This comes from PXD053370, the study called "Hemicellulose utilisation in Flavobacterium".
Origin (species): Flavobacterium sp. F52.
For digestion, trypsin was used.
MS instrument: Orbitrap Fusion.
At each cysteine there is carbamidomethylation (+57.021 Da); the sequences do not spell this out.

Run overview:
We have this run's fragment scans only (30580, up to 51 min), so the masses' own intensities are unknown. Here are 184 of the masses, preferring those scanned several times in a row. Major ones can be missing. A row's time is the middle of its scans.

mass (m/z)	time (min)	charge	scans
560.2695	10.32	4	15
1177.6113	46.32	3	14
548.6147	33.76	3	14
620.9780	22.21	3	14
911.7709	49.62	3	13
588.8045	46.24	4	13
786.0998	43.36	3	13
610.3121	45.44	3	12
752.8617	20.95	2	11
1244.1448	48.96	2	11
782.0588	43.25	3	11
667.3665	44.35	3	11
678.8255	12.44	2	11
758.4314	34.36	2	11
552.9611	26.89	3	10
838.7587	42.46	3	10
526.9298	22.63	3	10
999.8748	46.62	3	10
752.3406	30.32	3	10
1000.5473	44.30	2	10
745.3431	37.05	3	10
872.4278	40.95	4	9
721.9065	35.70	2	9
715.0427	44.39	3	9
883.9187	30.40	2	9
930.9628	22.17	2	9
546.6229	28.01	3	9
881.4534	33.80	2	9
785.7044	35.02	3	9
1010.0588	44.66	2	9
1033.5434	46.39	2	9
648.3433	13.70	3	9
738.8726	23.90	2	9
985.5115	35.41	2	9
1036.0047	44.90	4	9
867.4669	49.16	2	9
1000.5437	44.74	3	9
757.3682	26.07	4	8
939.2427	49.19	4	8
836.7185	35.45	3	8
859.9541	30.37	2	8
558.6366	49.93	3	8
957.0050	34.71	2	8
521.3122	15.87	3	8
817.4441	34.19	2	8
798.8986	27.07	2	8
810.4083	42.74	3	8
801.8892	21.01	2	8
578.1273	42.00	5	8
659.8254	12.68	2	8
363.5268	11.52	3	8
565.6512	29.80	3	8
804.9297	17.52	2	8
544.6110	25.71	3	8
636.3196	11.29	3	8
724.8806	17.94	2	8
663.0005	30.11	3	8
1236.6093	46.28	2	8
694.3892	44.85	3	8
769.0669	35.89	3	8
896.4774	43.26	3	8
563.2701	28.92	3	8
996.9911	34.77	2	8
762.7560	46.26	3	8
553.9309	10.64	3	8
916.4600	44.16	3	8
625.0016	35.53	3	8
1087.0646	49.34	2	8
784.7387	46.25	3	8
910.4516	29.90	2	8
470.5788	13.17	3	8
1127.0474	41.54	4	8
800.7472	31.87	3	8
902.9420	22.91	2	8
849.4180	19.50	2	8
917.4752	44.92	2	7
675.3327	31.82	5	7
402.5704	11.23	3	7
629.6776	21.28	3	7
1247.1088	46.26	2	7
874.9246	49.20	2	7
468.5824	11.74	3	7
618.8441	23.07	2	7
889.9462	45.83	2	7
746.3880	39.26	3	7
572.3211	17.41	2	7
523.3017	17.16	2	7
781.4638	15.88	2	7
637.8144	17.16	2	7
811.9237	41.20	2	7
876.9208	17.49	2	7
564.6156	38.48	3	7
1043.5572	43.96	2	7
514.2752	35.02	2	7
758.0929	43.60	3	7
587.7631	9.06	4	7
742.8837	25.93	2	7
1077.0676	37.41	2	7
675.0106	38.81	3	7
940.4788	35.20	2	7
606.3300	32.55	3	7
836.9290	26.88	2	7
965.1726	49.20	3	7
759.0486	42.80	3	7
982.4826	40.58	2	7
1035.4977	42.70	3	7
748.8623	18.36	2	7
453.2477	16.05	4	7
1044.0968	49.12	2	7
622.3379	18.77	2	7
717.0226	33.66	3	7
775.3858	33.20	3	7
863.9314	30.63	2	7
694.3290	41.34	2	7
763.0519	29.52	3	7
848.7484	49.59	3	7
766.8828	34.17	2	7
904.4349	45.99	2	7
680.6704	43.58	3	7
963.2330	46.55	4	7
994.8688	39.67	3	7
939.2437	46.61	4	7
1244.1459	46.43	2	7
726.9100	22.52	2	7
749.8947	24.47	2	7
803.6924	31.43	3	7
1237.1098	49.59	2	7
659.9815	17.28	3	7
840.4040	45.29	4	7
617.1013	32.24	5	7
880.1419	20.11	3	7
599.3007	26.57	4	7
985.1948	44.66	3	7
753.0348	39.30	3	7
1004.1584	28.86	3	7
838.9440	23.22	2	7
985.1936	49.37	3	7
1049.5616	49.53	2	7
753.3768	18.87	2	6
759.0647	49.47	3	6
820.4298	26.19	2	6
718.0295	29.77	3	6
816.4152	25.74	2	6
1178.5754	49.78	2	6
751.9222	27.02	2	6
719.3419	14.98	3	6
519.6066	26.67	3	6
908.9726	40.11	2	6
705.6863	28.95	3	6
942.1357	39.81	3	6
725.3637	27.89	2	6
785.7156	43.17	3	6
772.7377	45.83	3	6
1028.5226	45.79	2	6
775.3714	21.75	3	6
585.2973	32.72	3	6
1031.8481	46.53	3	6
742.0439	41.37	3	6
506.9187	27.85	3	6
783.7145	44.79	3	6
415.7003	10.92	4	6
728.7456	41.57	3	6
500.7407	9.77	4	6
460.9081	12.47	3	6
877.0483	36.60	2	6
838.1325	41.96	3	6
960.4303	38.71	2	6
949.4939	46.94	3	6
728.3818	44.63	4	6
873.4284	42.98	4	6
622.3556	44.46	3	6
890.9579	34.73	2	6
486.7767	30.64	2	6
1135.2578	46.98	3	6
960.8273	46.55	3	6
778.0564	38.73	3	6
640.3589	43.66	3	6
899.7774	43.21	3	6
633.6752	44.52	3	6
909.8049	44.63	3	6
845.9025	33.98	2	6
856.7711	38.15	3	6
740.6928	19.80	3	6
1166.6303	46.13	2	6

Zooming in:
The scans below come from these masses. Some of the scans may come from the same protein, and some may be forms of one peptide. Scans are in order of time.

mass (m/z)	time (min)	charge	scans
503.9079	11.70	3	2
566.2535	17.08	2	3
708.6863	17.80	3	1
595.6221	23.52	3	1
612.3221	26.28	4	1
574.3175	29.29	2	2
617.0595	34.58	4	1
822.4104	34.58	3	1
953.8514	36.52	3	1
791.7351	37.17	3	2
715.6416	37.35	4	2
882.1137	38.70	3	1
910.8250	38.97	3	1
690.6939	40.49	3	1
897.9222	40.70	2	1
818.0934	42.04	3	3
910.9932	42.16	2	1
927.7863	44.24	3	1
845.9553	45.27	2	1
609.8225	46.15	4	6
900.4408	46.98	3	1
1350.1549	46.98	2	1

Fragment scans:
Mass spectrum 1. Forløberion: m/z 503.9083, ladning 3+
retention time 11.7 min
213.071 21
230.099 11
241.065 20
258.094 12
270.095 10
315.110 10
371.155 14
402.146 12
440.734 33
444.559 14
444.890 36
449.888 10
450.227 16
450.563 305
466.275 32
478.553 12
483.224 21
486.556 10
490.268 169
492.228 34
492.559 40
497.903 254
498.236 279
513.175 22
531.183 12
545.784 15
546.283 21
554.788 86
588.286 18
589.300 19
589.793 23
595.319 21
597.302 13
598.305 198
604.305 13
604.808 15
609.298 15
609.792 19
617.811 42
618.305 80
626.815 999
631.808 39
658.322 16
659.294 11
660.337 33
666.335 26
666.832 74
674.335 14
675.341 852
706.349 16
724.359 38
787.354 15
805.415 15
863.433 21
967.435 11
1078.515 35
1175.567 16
Assignments: 466.275: y3 +YKR, 595.319: y4 +E, 724.359: y5 +E, 440.734: y6^2 +R, 490.268: y7^2 +V, 554.788: y8^2 +E, 598.305: y9^2 +S, 626.815: y10^2 +G, 675.341: y11^2 +P, 450.563: y11^3, 315.110: b3 +CPG, 402.146: b4 +S, 531.183: b5 +E, 706.349: y5-H2O, 863.433: y6-NH3, 545.784: y8-H2O^2, 589.300: y9-H2O^2, 589.793: y9-NH3^2, 617.811: y10-H2O^2, 618.305: y10-NH3^2, 666.335: y11-H2O^2, 666.832: y11-NH3^2, 513.175: b5-H2O, 659.294: b11-H2O^2, 497.903: precursor-H2O^3, 498.236: precursor-NH3^3, 371.155: internal PGSE
Best match: CPGSEVREEYKR
Chance of being right: 0.99
Source protein: Ketol-acid reductoisomerase (NADP(+)) (ilvC, A0AAC9D509, Flavobacterium anhuiense)

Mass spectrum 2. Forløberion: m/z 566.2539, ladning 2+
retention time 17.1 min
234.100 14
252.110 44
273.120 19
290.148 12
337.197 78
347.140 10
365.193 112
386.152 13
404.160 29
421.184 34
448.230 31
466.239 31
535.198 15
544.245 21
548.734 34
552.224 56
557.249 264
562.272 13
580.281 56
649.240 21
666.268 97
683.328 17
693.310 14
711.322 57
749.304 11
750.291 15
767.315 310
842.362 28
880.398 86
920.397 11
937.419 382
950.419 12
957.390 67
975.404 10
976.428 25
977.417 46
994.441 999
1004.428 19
Assignments: 290.148: y2 +DR, 421.184: y3 +M, 552.224: y4 +M, 666.268: y5 +N, 767.315: y6 +T, 880.398: y7 +I, 937.419: y8 +G, 994.441: y9 +G, 252.110: b3 +HGG, 365.193: b4 +I, 466.239: b5 +T, 580.281: b6 +N, 711.322: b7 +M, 842.362: b8 +M, 957.390: b9 +D, 273.120: y2-NH3, 404.160: y3-NH3, 535.198: y4-NH3, 649.240: y5-NH3, 749.304: y6-H2O, 750.291: y6-NH3, 920.397: y8-NH3, 976.428: y9-H2O, 977.417: y9-NH3, 234.100: b3-H2O, 448.230: b5-H2O, 562.272: b6-H2O, 693.310: b7-H2O, 337.197: a4, 683.328: a7, 557.249: precursor-H2O^2, 347.140: internal TNM
Best match: HGGITNMMDR
Chance of being right: 0.99
Source protein: Ketol-acid reductoisomerase (NADP(+)) (ilvC, A0AAC9D509, Flavobacterium anhuiense)

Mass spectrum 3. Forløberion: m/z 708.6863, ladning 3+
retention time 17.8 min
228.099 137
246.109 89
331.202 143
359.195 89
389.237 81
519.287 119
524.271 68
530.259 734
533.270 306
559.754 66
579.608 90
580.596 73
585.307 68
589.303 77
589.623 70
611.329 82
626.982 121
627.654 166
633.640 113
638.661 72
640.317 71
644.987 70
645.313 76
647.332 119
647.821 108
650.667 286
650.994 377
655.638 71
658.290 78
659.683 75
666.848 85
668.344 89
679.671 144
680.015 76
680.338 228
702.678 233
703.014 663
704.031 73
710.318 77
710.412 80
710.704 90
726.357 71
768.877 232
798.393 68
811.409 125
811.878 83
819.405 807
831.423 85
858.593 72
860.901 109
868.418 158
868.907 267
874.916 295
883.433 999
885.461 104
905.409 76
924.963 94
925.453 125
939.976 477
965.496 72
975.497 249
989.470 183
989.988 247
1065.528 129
Assignments: 389.237: y3 +LEK, 530.259: y9^2, 768.877: y13^2, 819.405: y14^2 +T, 883.433: y15^2 +Q, 939.976: y16^2 +I, 626.982: y16^3, 975.497: y17^2 +A, 650.667: y17^3, 679.671: y18^3 +S, 246.109: b3 +SSA, 359.195: b4 +I, 831.423: b8, 1065.528: b10 +PH, 533.270: b10^2, 666.848: b13^2 +PGL, 868.418: b16^2 +CQD, 924.963: b17^2 +L, 989.470: b18^2 +E, 874.916: y15-NH3^2, 228.099: b3-H2O, 524.271: b10-H2O^2, 702.678: precursor-H2O^3, 703.014: precursor-NH3^3
Best match: SSAIQTSRPHPGLCQDLEK
Chance of being right: 0.99

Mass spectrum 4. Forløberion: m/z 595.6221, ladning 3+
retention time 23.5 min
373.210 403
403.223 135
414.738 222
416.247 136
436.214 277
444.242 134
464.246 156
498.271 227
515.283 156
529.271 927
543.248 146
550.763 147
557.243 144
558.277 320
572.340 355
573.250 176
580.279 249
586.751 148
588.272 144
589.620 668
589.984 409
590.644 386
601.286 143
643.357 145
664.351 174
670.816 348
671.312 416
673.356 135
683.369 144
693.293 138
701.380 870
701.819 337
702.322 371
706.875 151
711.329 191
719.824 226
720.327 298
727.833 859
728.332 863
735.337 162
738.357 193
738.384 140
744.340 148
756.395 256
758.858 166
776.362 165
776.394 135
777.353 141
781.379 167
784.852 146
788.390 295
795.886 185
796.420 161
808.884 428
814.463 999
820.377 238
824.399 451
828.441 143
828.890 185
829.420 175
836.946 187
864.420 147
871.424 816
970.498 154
Assignments: 414.738: y7^2, 795.886: y14^2, 824.399: y15^2 +G, 580.279: b6, 711.329: b7 +M, 557.243: b10^2 +MDR, 670.816: b12^2 +LN, 727.833: b13^2 +N, 776.362: b14^2 +P, 701.819: y12-H2O^2, 702.322: y12-NH3^2, 758.858: y13-NH3^2, 589.620: precursor-H2O^3, 671.312: b12^2 M+1, 728.332: b13^2 M+1
Best match: HGGITNMMDRLNNPSK
Chance of being right: 0.99
Source protein: Ketol-acid reductoisomerase (NADP(+)) (ilvC, A0AAC9D509, Flavobacterium anhuiense)

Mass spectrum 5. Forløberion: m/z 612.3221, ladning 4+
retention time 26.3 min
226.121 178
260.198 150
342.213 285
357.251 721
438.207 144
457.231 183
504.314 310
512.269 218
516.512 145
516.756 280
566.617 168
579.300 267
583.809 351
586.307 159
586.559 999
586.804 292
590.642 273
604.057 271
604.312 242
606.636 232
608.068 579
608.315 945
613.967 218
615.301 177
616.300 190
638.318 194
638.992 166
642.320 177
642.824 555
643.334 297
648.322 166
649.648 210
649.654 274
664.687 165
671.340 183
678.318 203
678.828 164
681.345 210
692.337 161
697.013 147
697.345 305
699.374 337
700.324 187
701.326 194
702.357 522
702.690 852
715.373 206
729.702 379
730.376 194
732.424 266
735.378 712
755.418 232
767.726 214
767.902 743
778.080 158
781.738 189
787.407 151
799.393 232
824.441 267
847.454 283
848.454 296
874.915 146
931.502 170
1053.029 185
Assignments: 260.198: y2 +IK, 357.251: y3 +P, 504.314: y4 +F, 732.424: y6 +EV, 847.454: y7 +D, 642.824: y11^2, 699.374: y12^2 +I, 767.902: y13^2 +H, 512.269: y13^3, 824.441: y14^2 +I, 1053.029: y18^2, 702.357: y18^3, 735.378: y19^3 +V, 778.080: y20^3 +K, 583.809: y20^4, 342.213: b3 +NKV, 700.324: b6 +DEN, 799.393: b7 +V, 615.301: b16^3, 648.322: b17^3 +V, 697.345: b18^3 +F, 729.702: b19^3 +P, 226.121: b2-NH3, 516.756: b9-NH3^2, 608.068: precursor-NH3^4, 438.207: internal HGDK, 608.315: precursor-NH3^4 M+1, 702.690: y18^3 M+1, 848.454: y7 M+1
Best match: NKVDENVIHIHGDKDEVFPIK
Chance of being right: 0.99

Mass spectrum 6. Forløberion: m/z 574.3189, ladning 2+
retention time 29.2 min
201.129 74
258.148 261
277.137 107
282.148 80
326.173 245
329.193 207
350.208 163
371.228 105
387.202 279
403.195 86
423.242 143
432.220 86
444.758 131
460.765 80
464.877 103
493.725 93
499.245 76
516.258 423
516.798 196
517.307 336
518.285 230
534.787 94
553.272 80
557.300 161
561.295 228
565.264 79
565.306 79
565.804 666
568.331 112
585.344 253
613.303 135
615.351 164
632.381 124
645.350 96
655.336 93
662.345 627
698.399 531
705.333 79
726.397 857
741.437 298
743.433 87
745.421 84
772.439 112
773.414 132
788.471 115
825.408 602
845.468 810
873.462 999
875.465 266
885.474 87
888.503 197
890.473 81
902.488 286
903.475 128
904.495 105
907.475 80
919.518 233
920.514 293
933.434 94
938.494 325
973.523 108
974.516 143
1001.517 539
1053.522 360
Assignments: 632.381: y5, 788.471: y6 +R, 919.518: y7 +M, 516.798: y8^2 +I, 516.258: b4, 613.303: b5 +P, 726.397: b6 +L, 873.462: b7 +F, 1001.517: b8 +Q, 258.148: y2-NH3, 517.307: y4-H2O, 615.351: y5-NH3, 902.488: y7-NH3, 698.399: a6, 845.468: a7, 973.523: a8, 565.306: precursor-H2O^2, 565.804: precursor-NH3^2
Best match: DIMRPLFQK
Chance of being right: 0.99
Source protein: Ketol-acid reductoisomerase (NADP(+)) (ilvC, A0AAC9D509, Flavobacterium anhuiense)

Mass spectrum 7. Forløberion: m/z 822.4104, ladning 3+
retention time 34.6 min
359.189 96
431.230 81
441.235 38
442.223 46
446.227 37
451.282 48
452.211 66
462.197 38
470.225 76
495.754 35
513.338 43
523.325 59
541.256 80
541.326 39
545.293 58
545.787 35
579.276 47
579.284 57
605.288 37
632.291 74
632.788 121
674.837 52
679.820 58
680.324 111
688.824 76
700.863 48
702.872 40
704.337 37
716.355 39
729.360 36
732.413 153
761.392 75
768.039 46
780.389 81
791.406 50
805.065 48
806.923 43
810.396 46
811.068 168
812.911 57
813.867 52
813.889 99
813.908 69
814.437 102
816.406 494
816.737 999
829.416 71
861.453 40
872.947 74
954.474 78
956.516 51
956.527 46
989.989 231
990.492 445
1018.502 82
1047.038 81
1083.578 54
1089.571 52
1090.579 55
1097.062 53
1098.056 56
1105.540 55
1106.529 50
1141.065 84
Assignments: 732.413: y6, 861.453: y7 +E, 431.230: y7^2, 990.492: y8 +E, 495.754: y8^2, 1089.571: y9 +V, 545.293: y9^2, 829.416: y14^2, 872.947: y15^2 +S, 954.474: y16^2 +Y, 989.989: y17^2 +A, 1097.062: y19^2 +TL, 632.291: b12^2, 688.824: b13^2 +I, 470.225: b5-NH3, 541.256: b6-NH3, 704.337: b7-NH3, 679.820: b13-H2O^2, 680.324: b13-NH3^2, 729.360: b14-H2O^2, 816.406: precursor-H2O^3, 816.737: precursor-NH3^3, 359.189: internal GSTL, 1090.579: y9 M+1
Best match: QGSTLAYSHGFNIVEEGMQIRK
Chance of being right: 0.90
Source protein: Ketol-acid reductoisomerase (NADP(+)) (ilvC, A0AAC9D509, Flavobacterium anhuiense)

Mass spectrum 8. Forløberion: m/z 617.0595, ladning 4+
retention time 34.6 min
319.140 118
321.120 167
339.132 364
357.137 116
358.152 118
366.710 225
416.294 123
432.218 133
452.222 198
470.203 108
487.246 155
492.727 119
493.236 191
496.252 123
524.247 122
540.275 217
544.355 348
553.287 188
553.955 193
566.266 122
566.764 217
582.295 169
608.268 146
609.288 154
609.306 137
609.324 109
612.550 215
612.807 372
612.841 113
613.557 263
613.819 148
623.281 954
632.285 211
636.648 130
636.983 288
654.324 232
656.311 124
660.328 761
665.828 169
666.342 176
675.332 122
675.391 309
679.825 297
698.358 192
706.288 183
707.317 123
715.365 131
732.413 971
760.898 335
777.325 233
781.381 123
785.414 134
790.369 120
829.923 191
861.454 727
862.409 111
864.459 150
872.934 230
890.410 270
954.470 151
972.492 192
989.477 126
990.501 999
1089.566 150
The same neutral mass as scan 7, in a different charge state and at about the same time. Recurring here: scan 7's b12^2, y6, y7, y8, y9, y15^2 and y16^2.
Assignments: 416.294: y3 +IRK, 544.355: y4 +Q, 675.391: y5 +M, 732.413: y6 +G, 366.710: y6^2, 861.454: y7 +E, 990.501: y8 +E, 1089.566: y9 +V, 760.898: y13^2, 553.287: y14^3 +H, 872.934: y15^2 +S, 582.295: y15^3, 954.470: y16^2 +Y, 636.648: y16^3, 660.328: y17^3 +A, 487.246: b5, 632.285: b12^2, 972.492: y8-H2O, 357.137: b4-NH3, 540.275: b6-H2O, 790.369: b8-H2O, 492.727: b10-H2O^2, 566.266: b11-H2O^2, 623.281: b12-H2O^2, 679.825: b13-H2O^2, 612.550: precursor-H2O^4, 612.807: precursor-NH3^4, 319.140: internal GFN, 432.218: internal GFNI, 636.983: y16^3 M+1
Best match: QGSTLAYSHGFNIVEEGMQIRK
Chance of being right: 0.99
Source protein: Ketol-acid reductoisomerase (NADP(+)) (ilvC, A0AAC9D509, Flavobacterium anhuiense)

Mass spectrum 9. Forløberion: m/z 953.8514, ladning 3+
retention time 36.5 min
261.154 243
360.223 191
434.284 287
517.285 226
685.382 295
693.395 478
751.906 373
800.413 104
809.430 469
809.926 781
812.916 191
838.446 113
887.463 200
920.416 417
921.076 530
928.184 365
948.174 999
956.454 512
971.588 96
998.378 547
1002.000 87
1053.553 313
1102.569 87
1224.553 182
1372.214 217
Assignments: 261.154: y2 +NK, 360.223: y3 +V, 971.588: y9, 685.382: b6, 751.906: b14^2, 809.430: b15^2 +N[Deamidated], 887.463: b17^2 +GV, 1002.000: b19^2 +DN, 838.446: b8-NH3, 800.413: b15-H2O^2, 948.174: precursor-NH3^3, 809.926: b15^2 M+1
Best match: KVETNIIGKPFSTSN[Deamidated]GVDNTVLIAVNK
Chance of being right: 0.85
Source protein: Ketol-acid reductoisomerase (NADP(+)) (ilvC, A0AAC9D509, Flavobacterium anhuiense)

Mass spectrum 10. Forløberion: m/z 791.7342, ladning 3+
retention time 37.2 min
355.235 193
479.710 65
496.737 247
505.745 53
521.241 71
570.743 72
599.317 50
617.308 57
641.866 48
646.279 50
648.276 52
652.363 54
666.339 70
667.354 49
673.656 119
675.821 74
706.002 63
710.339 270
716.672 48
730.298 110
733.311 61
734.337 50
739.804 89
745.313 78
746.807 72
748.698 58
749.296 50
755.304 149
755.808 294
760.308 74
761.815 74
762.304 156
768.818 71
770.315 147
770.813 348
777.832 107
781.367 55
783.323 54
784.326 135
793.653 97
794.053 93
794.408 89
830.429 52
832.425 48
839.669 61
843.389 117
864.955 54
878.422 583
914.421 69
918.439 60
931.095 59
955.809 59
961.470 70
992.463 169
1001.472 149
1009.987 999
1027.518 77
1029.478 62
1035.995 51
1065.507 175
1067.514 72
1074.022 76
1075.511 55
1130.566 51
Assignments: 666.339: y5, 781.367: y6 +D, 878.422: y7 +P, 992.463: y8 +N, 496.737: y8^2, 961.470: y16^2, 1009.987: y17^2 +P, 1074.022: y18^2 +Q, 1130.566: y19^2 +L, 355.235: b3 +ILQ, 599.317: b10^2, 1001.472: y17-NH3^2, 1065.507: y18-NH3^2, 1067.514: b9-NH3
Best match: ILQPEMEKDIALNPDYLENK
Chance of being right: 0.90

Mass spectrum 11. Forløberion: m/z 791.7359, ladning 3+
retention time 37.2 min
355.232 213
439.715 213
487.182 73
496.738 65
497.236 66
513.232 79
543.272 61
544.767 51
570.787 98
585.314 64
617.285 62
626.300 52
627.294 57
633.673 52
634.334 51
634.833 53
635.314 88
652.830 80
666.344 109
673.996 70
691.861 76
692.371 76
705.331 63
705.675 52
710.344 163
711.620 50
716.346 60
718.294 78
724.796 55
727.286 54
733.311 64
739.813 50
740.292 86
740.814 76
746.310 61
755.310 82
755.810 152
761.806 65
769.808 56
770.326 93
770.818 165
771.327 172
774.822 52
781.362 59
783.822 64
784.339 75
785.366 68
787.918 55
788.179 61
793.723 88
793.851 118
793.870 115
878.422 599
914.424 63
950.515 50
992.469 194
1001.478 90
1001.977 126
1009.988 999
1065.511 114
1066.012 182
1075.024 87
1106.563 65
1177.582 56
The same precursor as scan 10 and at about the same time. Recurring here: that scan's b3, y5, y7, y8, y8^2 and y17^2.
Assignments: 666.344: y5, 878.422: y7 +PD, 439.715: y7^2, 992.469: y8 +N, 496.738: y8^2, 1009.988: y17^2, 716.346: y18^3 +Q, 355.232: b3 +ILQ, 634.833: b11^2, 544.767: y9-NH3^2, 1001.478: y17-NH3^2, 1065.511: y18-NH3^2, 787.918: b14-H2O^2, 487.182: internal PEME, 497.236: y8^2 M+1, 1001.977: y17-NH3^2 M+1, 1066.012: y18-NH3^2 M+1
Best match: ILQPEMEKDIALNPDYLENK
Chance of being right: 0.90

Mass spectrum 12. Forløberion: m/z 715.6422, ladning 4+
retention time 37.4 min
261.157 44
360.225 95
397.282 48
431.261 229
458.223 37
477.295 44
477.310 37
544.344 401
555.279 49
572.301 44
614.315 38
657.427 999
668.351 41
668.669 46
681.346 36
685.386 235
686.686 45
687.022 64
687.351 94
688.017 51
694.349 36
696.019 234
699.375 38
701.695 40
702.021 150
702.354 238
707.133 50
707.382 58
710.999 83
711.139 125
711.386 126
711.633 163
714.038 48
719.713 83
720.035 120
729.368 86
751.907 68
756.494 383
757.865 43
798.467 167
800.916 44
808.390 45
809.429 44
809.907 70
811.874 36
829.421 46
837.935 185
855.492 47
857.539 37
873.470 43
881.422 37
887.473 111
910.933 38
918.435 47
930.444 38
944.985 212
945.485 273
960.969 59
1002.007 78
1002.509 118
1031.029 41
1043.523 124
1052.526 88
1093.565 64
The same neutral mass as scan 9, in a different charge state. The peaks in common include scan 9's b6, b14^2, b15^2, b17^2, b19^2, y2 and y3.
Assignments: 261.157: y2 +NK, 360.225: y3 +V, 431.261: y4 +A, 544.344: y5 +I, 657.427: y6 +L, 756.494: y7 +V, 857.539: y8 +T, 572.301: b5, 685.386: b6 +I, 798.467: b7 +I, 855.492: b8 +G, 751.907: b14^2, 809.429: b15^2 +N[Deamidated], 837.935: b16^2 +G, 887.473: b17^2 +V, 944.985: b18^2 +D, 1002.007: b19^2 +N, 1052.526: b20^2 +T, 702.021: b20^3, 477.295: y9-H2O^2, 555.279: b5-NH3, 800.916: b15-NH3^2, 829.421: b16-NH3^2, 1043.523: b20-H2O^2, 1093.565: b21-NH3^2, 711.139: precursor-H2O^4, 711.386: precursor-NH3^4, 397.282: internal VLIA, 458.223: internal ETNI, 702.354: b20^3 M+1, 711.633: precursor-NH3^4 M+1, 945.485: b18^2 M+1, 1002.509: b19^2 M+1
Best match: KVETNIIGKPFSTSN[Deamidated]GVDNTVLIAVNK
Chance of being right: 0.95
Source protein: Ketol-acid reductoisomerase (NADP(+)) (ilvC, A0AAC9D509, Flavobacterium anhuiense)

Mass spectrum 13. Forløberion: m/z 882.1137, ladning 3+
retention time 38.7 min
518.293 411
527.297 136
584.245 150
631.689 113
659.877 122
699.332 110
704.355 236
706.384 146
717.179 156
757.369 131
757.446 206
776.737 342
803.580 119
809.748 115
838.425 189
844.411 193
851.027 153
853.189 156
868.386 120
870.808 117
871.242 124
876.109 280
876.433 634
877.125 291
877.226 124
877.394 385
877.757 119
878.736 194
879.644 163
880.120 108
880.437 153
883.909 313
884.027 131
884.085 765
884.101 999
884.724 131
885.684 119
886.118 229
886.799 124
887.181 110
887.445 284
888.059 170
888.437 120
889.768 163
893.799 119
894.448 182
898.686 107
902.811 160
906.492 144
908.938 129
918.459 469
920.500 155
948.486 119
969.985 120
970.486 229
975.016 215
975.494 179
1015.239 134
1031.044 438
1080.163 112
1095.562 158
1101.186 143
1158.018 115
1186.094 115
Assignments: 706.384: y6, 906.492: y8 +TV, 1031.044: y18^2, 1095.562: y19^2 +E, 584.245: b5, 969.985: b17^2, 876.109: precursor-H2O^3, 876.433: precursor-NH3^3, 970.486: b17^2 M+1
Best match: MSVHELLSNINQEDKTVPYAVEK
Chance of being right: 0.60
Source protein: N-acetylmuramic acid 6-phosphate etherase (murQ_1, A0AAC9GGH4, Flavobacterium anhuiense), if the peptide is right

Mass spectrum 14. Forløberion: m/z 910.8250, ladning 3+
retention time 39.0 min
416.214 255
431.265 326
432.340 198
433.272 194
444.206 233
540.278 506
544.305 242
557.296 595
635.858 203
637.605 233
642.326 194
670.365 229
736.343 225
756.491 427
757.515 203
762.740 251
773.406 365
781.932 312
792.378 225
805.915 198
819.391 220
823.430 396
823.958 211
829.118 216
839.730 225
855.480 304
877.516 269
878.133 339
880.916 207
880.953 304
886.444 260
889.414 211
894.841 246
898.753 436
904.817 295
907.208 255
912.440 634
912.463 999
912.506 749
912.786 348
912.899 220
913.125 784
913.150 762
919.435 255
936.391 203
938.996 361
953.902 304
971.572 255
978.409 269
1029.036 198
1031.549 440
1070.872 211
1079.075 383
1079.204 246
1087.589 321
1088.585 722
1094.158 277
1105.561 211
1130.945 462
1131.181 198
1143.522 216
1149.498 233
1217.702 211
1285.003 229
Relative to scan 12, the neutral mass is about 129.09 Da lighter. Recurring here: scan 12's y4 and y7. Moved by the same mass, divided by the ion's charge: scan 12's b16^2 to 773.406 (b15^2 here).
Assignments: 431.265: y4, 756.491: y7 +VLI, 971.572: y9 +NT, 1087.589: y21^2, 444.206: b4, 557.296: b5 +I, 670.365: b6 +I, 855.480: b8 +GK, 773.406: b15^2, 880.953: y17-H2O^2, 1079.075: y21-NH3^2, 416.214: a4, 904.817: precursor-H2O^3
Best match: VETNIIGKPFSTSNGVDNTVLIAVNK
Chance of being right: 0.90
Source protein: Ketol-acid reductoisomerase (NADP(+)) (ilvC, A0AAC9D509, Flavobacterium anhuiense)

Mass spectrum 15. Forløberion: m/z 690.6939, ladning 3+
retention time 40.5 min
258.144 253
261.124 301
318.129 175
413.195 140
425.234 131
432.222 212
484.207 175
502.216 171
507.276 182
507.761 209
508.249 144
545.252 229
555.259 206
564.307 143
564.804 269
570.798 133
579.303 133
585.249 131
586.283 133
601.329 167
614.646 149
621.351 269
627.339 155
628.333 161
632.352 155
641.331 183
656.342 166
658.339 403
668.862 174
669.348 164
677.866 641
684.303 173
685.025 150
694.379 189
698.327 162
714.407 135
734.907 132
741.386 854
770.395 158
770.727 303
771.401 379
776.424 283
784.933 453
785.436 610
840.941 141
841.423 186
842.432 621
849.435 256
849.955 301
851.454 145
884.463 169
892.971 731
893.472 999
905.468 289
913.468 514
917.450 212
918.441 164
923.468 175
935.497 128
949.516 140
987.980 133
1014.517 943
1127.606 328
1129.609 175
Assignments: 507.276: y5, 741.386: y7 +PH, 842.432: y8 +T, 913.468: y9 +A, 1014.517: y10 +T, 507.761: y10^2, 1127.606: y11 +L, 564.307: y11^2, 677.866: y13^2 +NI, 784.933: y15^2 +TI, 892.971: y17^2 +SE, 949.516: y18^2 +I, 502.216: b5, 668.862: y13-H2O^2, 669.348: y13-NH3^2, 776.424: y15-NH3^2, 840.941: y16-NH3^2, 884.463: y17-NH3^2, 484.207: b5-H2O, 585.249: b6-H2O, 698.327: b7-H2O, 258.144: a3, 685.025: precursor-NH3^3, 318.129: internal SET, 785.436: y15^2 M+1, 893.472: y17^2 M+1
Best match: N[Deamidated]GISETINILTATPHSSSVK
Chance of being right: 0.98

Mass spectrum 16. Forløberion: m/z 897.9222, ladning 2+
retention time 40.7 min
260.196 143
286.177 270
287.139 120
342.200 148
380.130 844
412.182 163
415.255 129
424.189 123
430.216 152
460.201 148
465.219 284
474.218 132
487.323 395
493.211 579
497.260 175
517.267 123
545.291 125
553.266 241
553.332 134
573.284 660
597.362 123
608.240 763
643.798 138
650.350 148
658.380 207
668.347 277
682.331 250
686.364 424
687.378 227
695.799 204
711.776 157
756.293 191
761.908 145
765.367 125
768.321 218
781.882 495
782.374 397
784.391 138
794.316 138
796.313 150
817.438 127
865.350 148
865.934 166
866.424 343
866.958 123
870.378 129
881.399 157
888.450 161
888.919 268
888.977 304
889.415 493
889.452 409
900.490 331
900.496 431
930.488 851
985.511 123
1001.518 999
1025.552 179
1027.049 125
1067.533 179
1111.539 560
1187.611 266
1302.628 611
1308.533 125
Assignments: 260.196: y2 +LK, 487.323: y4 +NL, 930.488: y8, 1001.518: y9 +A, 1187.611: y10 +W, 1302.628: y11 +D, 781.882: y13^2 +M[Oxidation]I, 380.130: b3 +TMM[Oxidation], 493.211: b4 +I, 608.240: b5 +D, 794.316: b6 +W, 865.350: b7 +A, 1308.533: b11, 465.219: a4, 888.919: precursor-H2O^2, 889.415: precursor-NH3^2
Best match: TMM[Oxidation]IDWANDDVNLLK
Chance of being right: 0.95
Source protein: Ketol-acid reductoisomerase (NADP(+)) (ilvC, A0AAC9D509, Flavobacterium anhuiense)

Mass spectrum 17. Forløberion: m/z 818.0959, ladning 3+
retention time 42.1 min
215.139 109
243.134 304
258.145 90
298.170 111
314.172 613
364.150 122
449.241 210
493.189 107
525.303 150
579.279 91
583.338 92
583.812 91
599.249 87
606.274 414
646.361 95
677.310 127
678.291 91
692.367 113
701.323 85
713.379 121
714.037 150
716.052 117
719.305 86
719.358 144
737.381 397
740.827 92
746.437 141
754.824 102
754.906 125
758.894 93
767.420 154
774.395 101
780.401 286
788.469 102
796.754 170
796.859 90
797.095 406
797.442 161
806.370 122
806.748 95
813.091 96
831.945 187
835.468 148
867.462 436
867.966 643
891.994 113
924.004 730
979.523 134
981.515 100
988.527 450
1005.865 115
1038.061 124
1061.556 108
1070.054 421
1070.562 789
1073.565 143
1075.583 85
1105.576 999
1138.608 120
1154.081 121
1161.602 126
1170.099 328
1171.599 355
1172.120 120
Assignments: 788.469: y6, 646.361: y10^2, 767.420: y12^2 +EL, 831.945: y13^2 +E, 867.462: y14^2 +A, 924.004: y15^2 +L, 988.527: y16^2 +E, 1070.054: y17^2 +Y, 1105.576: y18^2 +A, 737.381: y18^3, 1170.099: y19^2 +E, 780.401: y19^3, 243.134: b2 +IE, 314.172: b3 +A, 606.274: b5 +YE, 719.358: b6 +L, 258.145: y2-NH3, 835.468: y14-CH4SO^2, 979.523: y16-H2O^2, 1038.061: y17-CH4SO^2, 215.139: a2, 364.150: internal EAY, 493.189: internal EAYE, 867.966: y14^2 M+1, 1070.562: y17^2 M+1
Best match: IEAYELAEELKDIM[Oxidation]RPLFQK
Chance of being right: 0.99
Source protein: Ketol-acid reductoisomerase (NADP(+)) (ilvC, A0AAC9D509, Flavobacterium anhuiense)

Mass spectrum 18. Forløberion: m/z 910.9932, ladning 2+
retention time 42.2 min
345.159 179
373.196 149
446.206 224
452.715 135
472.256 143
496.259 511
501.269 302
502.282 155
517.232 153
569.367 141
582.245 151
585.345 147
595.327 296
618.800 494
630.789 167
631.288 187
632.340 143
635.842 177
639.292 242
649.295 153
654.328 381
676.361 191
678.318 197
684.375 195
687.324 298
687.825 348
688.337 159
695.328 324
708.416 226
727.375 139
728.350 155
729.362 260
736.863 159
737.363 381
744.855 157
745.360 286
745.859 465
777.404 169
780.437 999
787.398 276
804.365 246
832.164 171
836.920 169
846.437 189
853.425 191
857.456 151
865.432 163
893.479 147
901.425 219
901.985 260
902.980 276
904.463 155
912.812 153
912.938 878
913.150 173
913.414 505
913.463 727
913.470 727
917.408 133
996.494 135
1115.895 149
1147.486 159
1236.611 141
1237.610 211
Assignments: 496.259: y4, 595.327: y5 +V, 708.416: y6 +L, 780.437: y13^2, 472.256: b4, 585.345: b5 +I, 996.494: b8-H2O, 901.985: precursor-H2O^2
Best match: FNPLINEWVLVSPHR
Chance of being right: 0.90
Source protein: Galactose-1-phosphate uridylyltransferase (galT, A0AAC9D1A0, Flavobacterium anhuiense)

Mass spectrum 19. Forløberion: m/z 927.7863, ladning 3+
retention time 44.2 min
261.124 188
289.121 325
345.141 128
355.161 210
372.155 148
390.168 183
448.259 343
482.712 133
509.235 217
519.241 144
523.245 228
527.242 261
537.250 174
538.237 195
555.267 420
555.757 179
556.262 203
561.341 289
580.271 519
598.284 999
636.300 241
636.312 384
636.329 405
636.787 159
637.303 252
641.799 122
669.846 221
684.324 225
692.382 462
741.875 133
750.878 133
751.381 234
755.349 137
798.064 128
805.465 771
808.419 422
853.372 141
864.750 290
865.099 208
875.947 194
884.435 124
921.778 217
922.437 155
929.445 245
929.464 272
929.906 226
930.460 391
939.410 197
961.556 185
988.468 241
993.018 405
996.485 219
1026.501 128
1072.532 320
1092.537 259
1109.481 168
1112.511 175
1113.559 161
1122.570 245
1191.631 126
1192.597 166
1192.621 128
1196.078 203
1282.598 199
Assignments: 448.259: y4, 561.341: y5 +I, 692.382: y6 +M, 805.465: y7 +L, 961.556: y9 +GV, 750.878: y13^2, 1092.537: y19^2, 527.242: b5, 598.284: b6 +A, 808.419: b8 +PI, 741.875: y13-H2O^2, 509.235: b5-H2O, 580.271: b6-H2O, 921.778: precursor-H2O^3, 345.141: internal SEQ, 355.161: internal PQE, 684.324: internal PISEQE, 751.381: y13^2 M+1
Best match: TAPQEAPISEQEYFDNGVLMIAMVK
Chance of being right: 0.90
Source protein: Ketol-acid reductoisomerase (NADP(+)) (ilvC, A0AAC9D509, Flavobacterium anhuiense)

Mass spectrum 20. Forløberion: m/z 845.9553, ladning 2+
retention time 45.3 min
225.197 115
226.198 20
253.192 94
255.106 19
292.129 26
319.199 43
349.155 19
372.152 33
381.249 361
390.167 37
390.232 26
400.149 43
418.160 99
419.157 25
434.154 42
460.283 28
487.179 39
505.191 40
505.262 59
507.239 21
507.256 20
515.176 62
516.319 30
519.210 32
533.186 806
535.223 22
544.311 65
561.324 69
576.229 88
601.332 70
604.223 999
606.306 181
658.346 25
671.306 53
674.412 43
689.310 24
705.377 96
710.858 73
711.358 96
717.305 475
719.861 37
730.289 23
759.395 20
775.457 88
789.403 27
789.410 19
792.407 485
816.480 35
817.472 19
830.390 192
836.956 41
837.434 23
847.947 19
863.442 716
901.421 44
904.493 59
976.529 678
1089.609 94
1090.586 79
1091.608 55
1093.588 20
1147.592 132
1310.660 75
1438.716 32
Assignments: 460.283: y4, 561.324: y5 +T, 674.412: y6 +I, 775.457: y7 +T, 904.493: y8 +E, 1090.586: y9 +W, 1147.592: y10 +G, 1310.660: y11 +Y, 1438.716: y12 +Q, 719.861: y12^2, 253.192: b2 +[Delta:H(2)C(2)]-LI, 381.249: b3 +Q, 544.311: b4 +Y, 601.332: b5 +G, 710.858: y12-H2O^2, 711.358: y12-NH3^2, 225.197: a2, 516.319: a4, 836.956: precursor-H2O^2, 837.434: precursor-NH3^2
Best match: [Delta:H(2)C(2)]-LIQYGWETITEALK
Chance of being right: 0.90
Source protein: Ketol-acid reductoisomerase (NADP(+)) (ilvC, A0AAC9D509, Flavobacterium anhuiense)

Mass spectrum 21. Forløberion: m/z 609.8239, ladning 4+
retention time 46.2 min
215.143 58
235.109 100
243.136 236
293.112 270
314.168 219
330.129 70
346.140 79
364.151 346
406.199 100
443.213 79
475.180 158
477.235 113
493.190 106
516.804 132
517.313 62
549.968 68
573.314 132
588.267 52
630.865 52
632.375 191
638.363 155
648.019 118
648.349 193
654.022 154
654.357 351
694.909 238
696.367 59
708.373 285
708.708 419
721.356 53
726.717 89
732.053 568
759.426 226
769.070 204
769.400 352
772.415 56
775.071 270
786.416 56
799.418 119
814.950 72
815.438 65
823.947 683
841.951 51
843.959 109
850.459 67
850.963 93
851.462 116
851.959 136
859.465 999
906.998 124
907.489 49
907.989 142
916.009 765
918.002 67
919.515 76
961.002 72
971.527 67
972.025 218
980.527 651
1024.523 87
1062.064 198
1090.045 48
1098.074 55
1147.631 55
Against scan 17, the neutral mass is about 16.00 Da lighter. The peaks in common include that scan's b2 and b3. Shifted by that mass, divided by the ion's charge: that scan's y10^2 to 638.363, y12^2 to 759.426, y13^2 to 823.947, y14^2 to 859.465, y15^2 to 916.009.
Assignments: 632.375: y5, 919.515: y7 +MR, 516.804: y8^2 +I, 1147.631: y9 +D, 638.363: y10^2 +K, 694.909: y11^2 +L, 759.426: y12^2 +E, 823.947: y13^2 +E, 859.465: y14^2 +A, 573.314: y14^3, 916.009: y15^2 +L, 980.527: y16^2 +E, 654.022: y16^3, 1062.064: y17^2 +Y, 708.373: y17^3, 732.053: y18^3 +A, 775.071: y19^3 +E, 243.136: b2 +IE, 314.168: b3 +A, 477.235: b4 +Y, 517.313: y4-H2O, 814.950: y13-H2O^2, 815.438: y13-NH3^2, 850.459: y14-H2O^2, 850.963: y14-NH3^2, 906.998: y15-H2O^2, 907.489: y15-NH3^2, 971.527: y16-H2O^2, 972.025: y16-NH3^2, 588.267: b5-H2O, 235.109: internal AY, 293.112: internal YE, 330.129: internal AEE, 346.140: internal EAY-H2O, 364.151: internal EAY, 406.199: internal YEL, 443.213: internal ELAE, 493.190: internal EAYE, 654.357: y16^3 M+1, 708.708: y17^3 M+1, 851.462: y14-NH3^2 M+1, 851.959: y14-NH3^2 M+2
Best match: IEAYELAEELKDIMRPLFQK
Chance of being right: 0.99
Source protein: Ketol-acid reductoisomerase (NADP(+)) (ilvC, A0AAC9D509, Flavobacterium anhuiense)

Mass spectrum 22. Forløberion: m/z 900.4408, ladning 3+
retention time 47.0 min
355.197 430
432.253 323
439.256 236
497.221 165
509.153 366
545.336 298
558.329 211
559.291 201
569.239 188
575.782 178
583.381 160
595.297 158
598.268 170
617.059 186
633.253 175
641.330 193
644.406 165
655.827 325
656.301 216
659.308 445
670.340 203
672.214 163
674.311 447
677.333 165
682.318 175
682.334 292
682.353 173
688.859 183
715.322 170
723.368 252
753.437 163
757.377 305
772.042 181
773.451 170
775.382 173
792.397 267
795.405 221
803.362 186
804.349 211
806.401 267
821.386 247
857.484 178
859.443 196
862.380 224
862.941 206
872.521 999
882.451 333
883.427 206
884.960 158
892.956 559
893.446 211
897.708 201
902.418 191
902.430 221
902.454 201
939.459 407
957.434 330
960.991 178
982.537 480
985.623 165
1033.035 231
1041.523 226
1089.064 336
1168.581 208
Assignments: 569.239: y4, 682.318: y5 +L, 795.405: y6 +I, 882.451: y7 +S, 939.459: y8 +G, 1168.581: y10 +QT, 641.330: y11^2 +L, 806.401: y14^2 +CGL, 862.941: y15^2 +L, 633.253: b6, 575.782: y10-H2O^2, 688.859: y12-H2O^2, 960.991: y17-H2O^2, 957.434: b9-H2O
Best match: SDLMGEQTILCGLLQTGSILCFDK
Chance of being right: 0.90
Source protein: Ketol-acid reductoisomerase (NADP(+)) (ilvC, A0AAC9D509, Flavobacterium anhuiense)

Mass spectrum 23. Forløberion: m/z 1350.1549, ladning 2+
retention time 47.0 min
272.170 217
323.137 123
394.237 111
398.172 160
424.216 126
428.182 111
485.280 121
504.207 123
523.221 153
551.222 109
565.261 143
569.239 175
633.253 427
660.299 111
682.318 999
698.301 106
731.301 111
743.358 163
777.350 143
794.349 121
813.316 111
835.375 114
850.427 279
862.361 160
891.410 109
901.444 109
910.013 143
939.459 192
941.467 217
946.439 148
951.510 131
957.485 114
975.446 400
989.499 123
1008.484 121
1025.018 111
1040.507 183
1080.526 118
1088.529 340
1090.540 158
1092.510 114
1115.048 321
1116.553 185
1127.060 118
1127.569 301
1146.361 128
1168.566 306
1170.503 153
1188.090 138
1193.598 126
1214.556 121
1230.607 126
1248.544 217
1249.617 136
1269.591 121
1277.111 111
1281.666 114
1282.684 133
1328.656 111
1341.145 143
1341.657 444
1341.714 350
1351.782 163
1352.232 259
Same neutral mass as scan 22, in a different charge state and at about the same time. Recurring here: that scan's b6, y4, y5, y8 and y10.
Assignments: 569.239: y4, 682.318: y5 +L, 939.459: y8 +GSI, 1040.507: y9 +T, 1168.566: y10 +Q, 1127.060: y20^2, 504.207: b5, 633.253: b6 +E, 862.361: b8 +QT, 975.446: b9 +I, 1088.529: b10 +L, 1248.544: b11 +C, 551.222: y4-H2O, 1025.018: y18-H2O^2, 1341.145: precursor-H2O^2, 1341.657: precursor-NH3^2, 1127.569: y20^2 M+1
Best match: SDLMGEQTILCGLLQTGSILCFDK
Chance of being right: 0.99
Source protein: Ketol-acid reductoisomerase (NADP(+)) (ilvC, A0AAC9D509, Flavobacterium anhuiense)

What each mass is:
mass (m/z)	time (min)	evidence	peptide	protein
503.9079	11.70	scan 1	CPGSEVREEYKR	ilvC
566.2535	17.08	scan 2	HGGITNMMDR	ilvC
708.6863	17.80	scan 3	SSAIQTSRPHPGLCQDLEK	-
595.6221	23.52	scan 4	HGGITNMMDRLNNPSK	ilvC
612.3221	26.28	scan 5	NKVDENVIHIHGDKDEVFPIK	-
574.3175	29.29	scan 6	DIMRPLFQK	ilvC
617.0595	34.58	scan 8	QGSTLAYSHGFNIVEEGMQIRK	ilvC
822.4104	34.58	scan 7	QGSTLAYSHGFNIVEEGMQIRK	ilvC
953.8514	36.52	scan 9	KVETNIIGKPFSTSN[Deamidated]GVDNTVLIAVNK	ilvC
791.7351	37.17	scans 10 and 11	ILQPEMEKDIALNPDYLENK	-
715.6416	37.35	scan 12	KVETNIIGKPFSTSN[Deamidated]GVDNTVLIAVNK	ilvC
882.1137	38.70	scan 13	MSVHELLSNINQEDKTVPYAVEK (uncertain)	N-acetylmuramic acid 6-phosphate etherase (A0AAC9GGH4), if the peptide is right
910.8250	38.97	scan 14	VETNIIGKPFSTSNGVDNTVLIAVNK	ilvC
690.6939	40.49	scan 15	N[Deamidated]GISETINILTATPHSSSVK	-
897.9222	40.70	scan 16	TMM[Oxidation]IDWANDDVNLLK	ilvC
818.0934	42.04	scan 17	IEAYELAEELKDIM[Oxidation]RPLFQK	ilvC
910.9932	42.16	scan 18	FNPLINEWVLVSPHR	galT
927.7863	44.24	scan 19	TAPQEAPISEQEYFDNGVLMIAMVK	ilvC
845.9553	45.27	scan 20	[Delta:H(2)C(2)]-LIQYGWETITEALK	ilvC
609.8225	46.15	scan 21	IEAYELAEELKDIMRPLFQK	ilvC
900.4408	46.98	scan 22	SDLMGEQTILCGLLQTGSILCFDK	ilvC
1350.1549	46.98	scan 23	SDLMGEQTILCGLLQTGSILCFDK	ilvC

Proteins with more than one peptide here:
- Scans 1, 2, 4, 6, 7, 8, 9, 12, 14, 16, 17, 19, 20, 21, 22 and 23: 12 peptides of Ketol-acid reductoisomerase (NADP(+)) (ilvC, A0AAC9D509, Flavobacterium anhuiense). These scans cover residues 124-145, 156-167, 216-239, 253-302, 315-329, 342-366 and 438-464 of its 489 residues.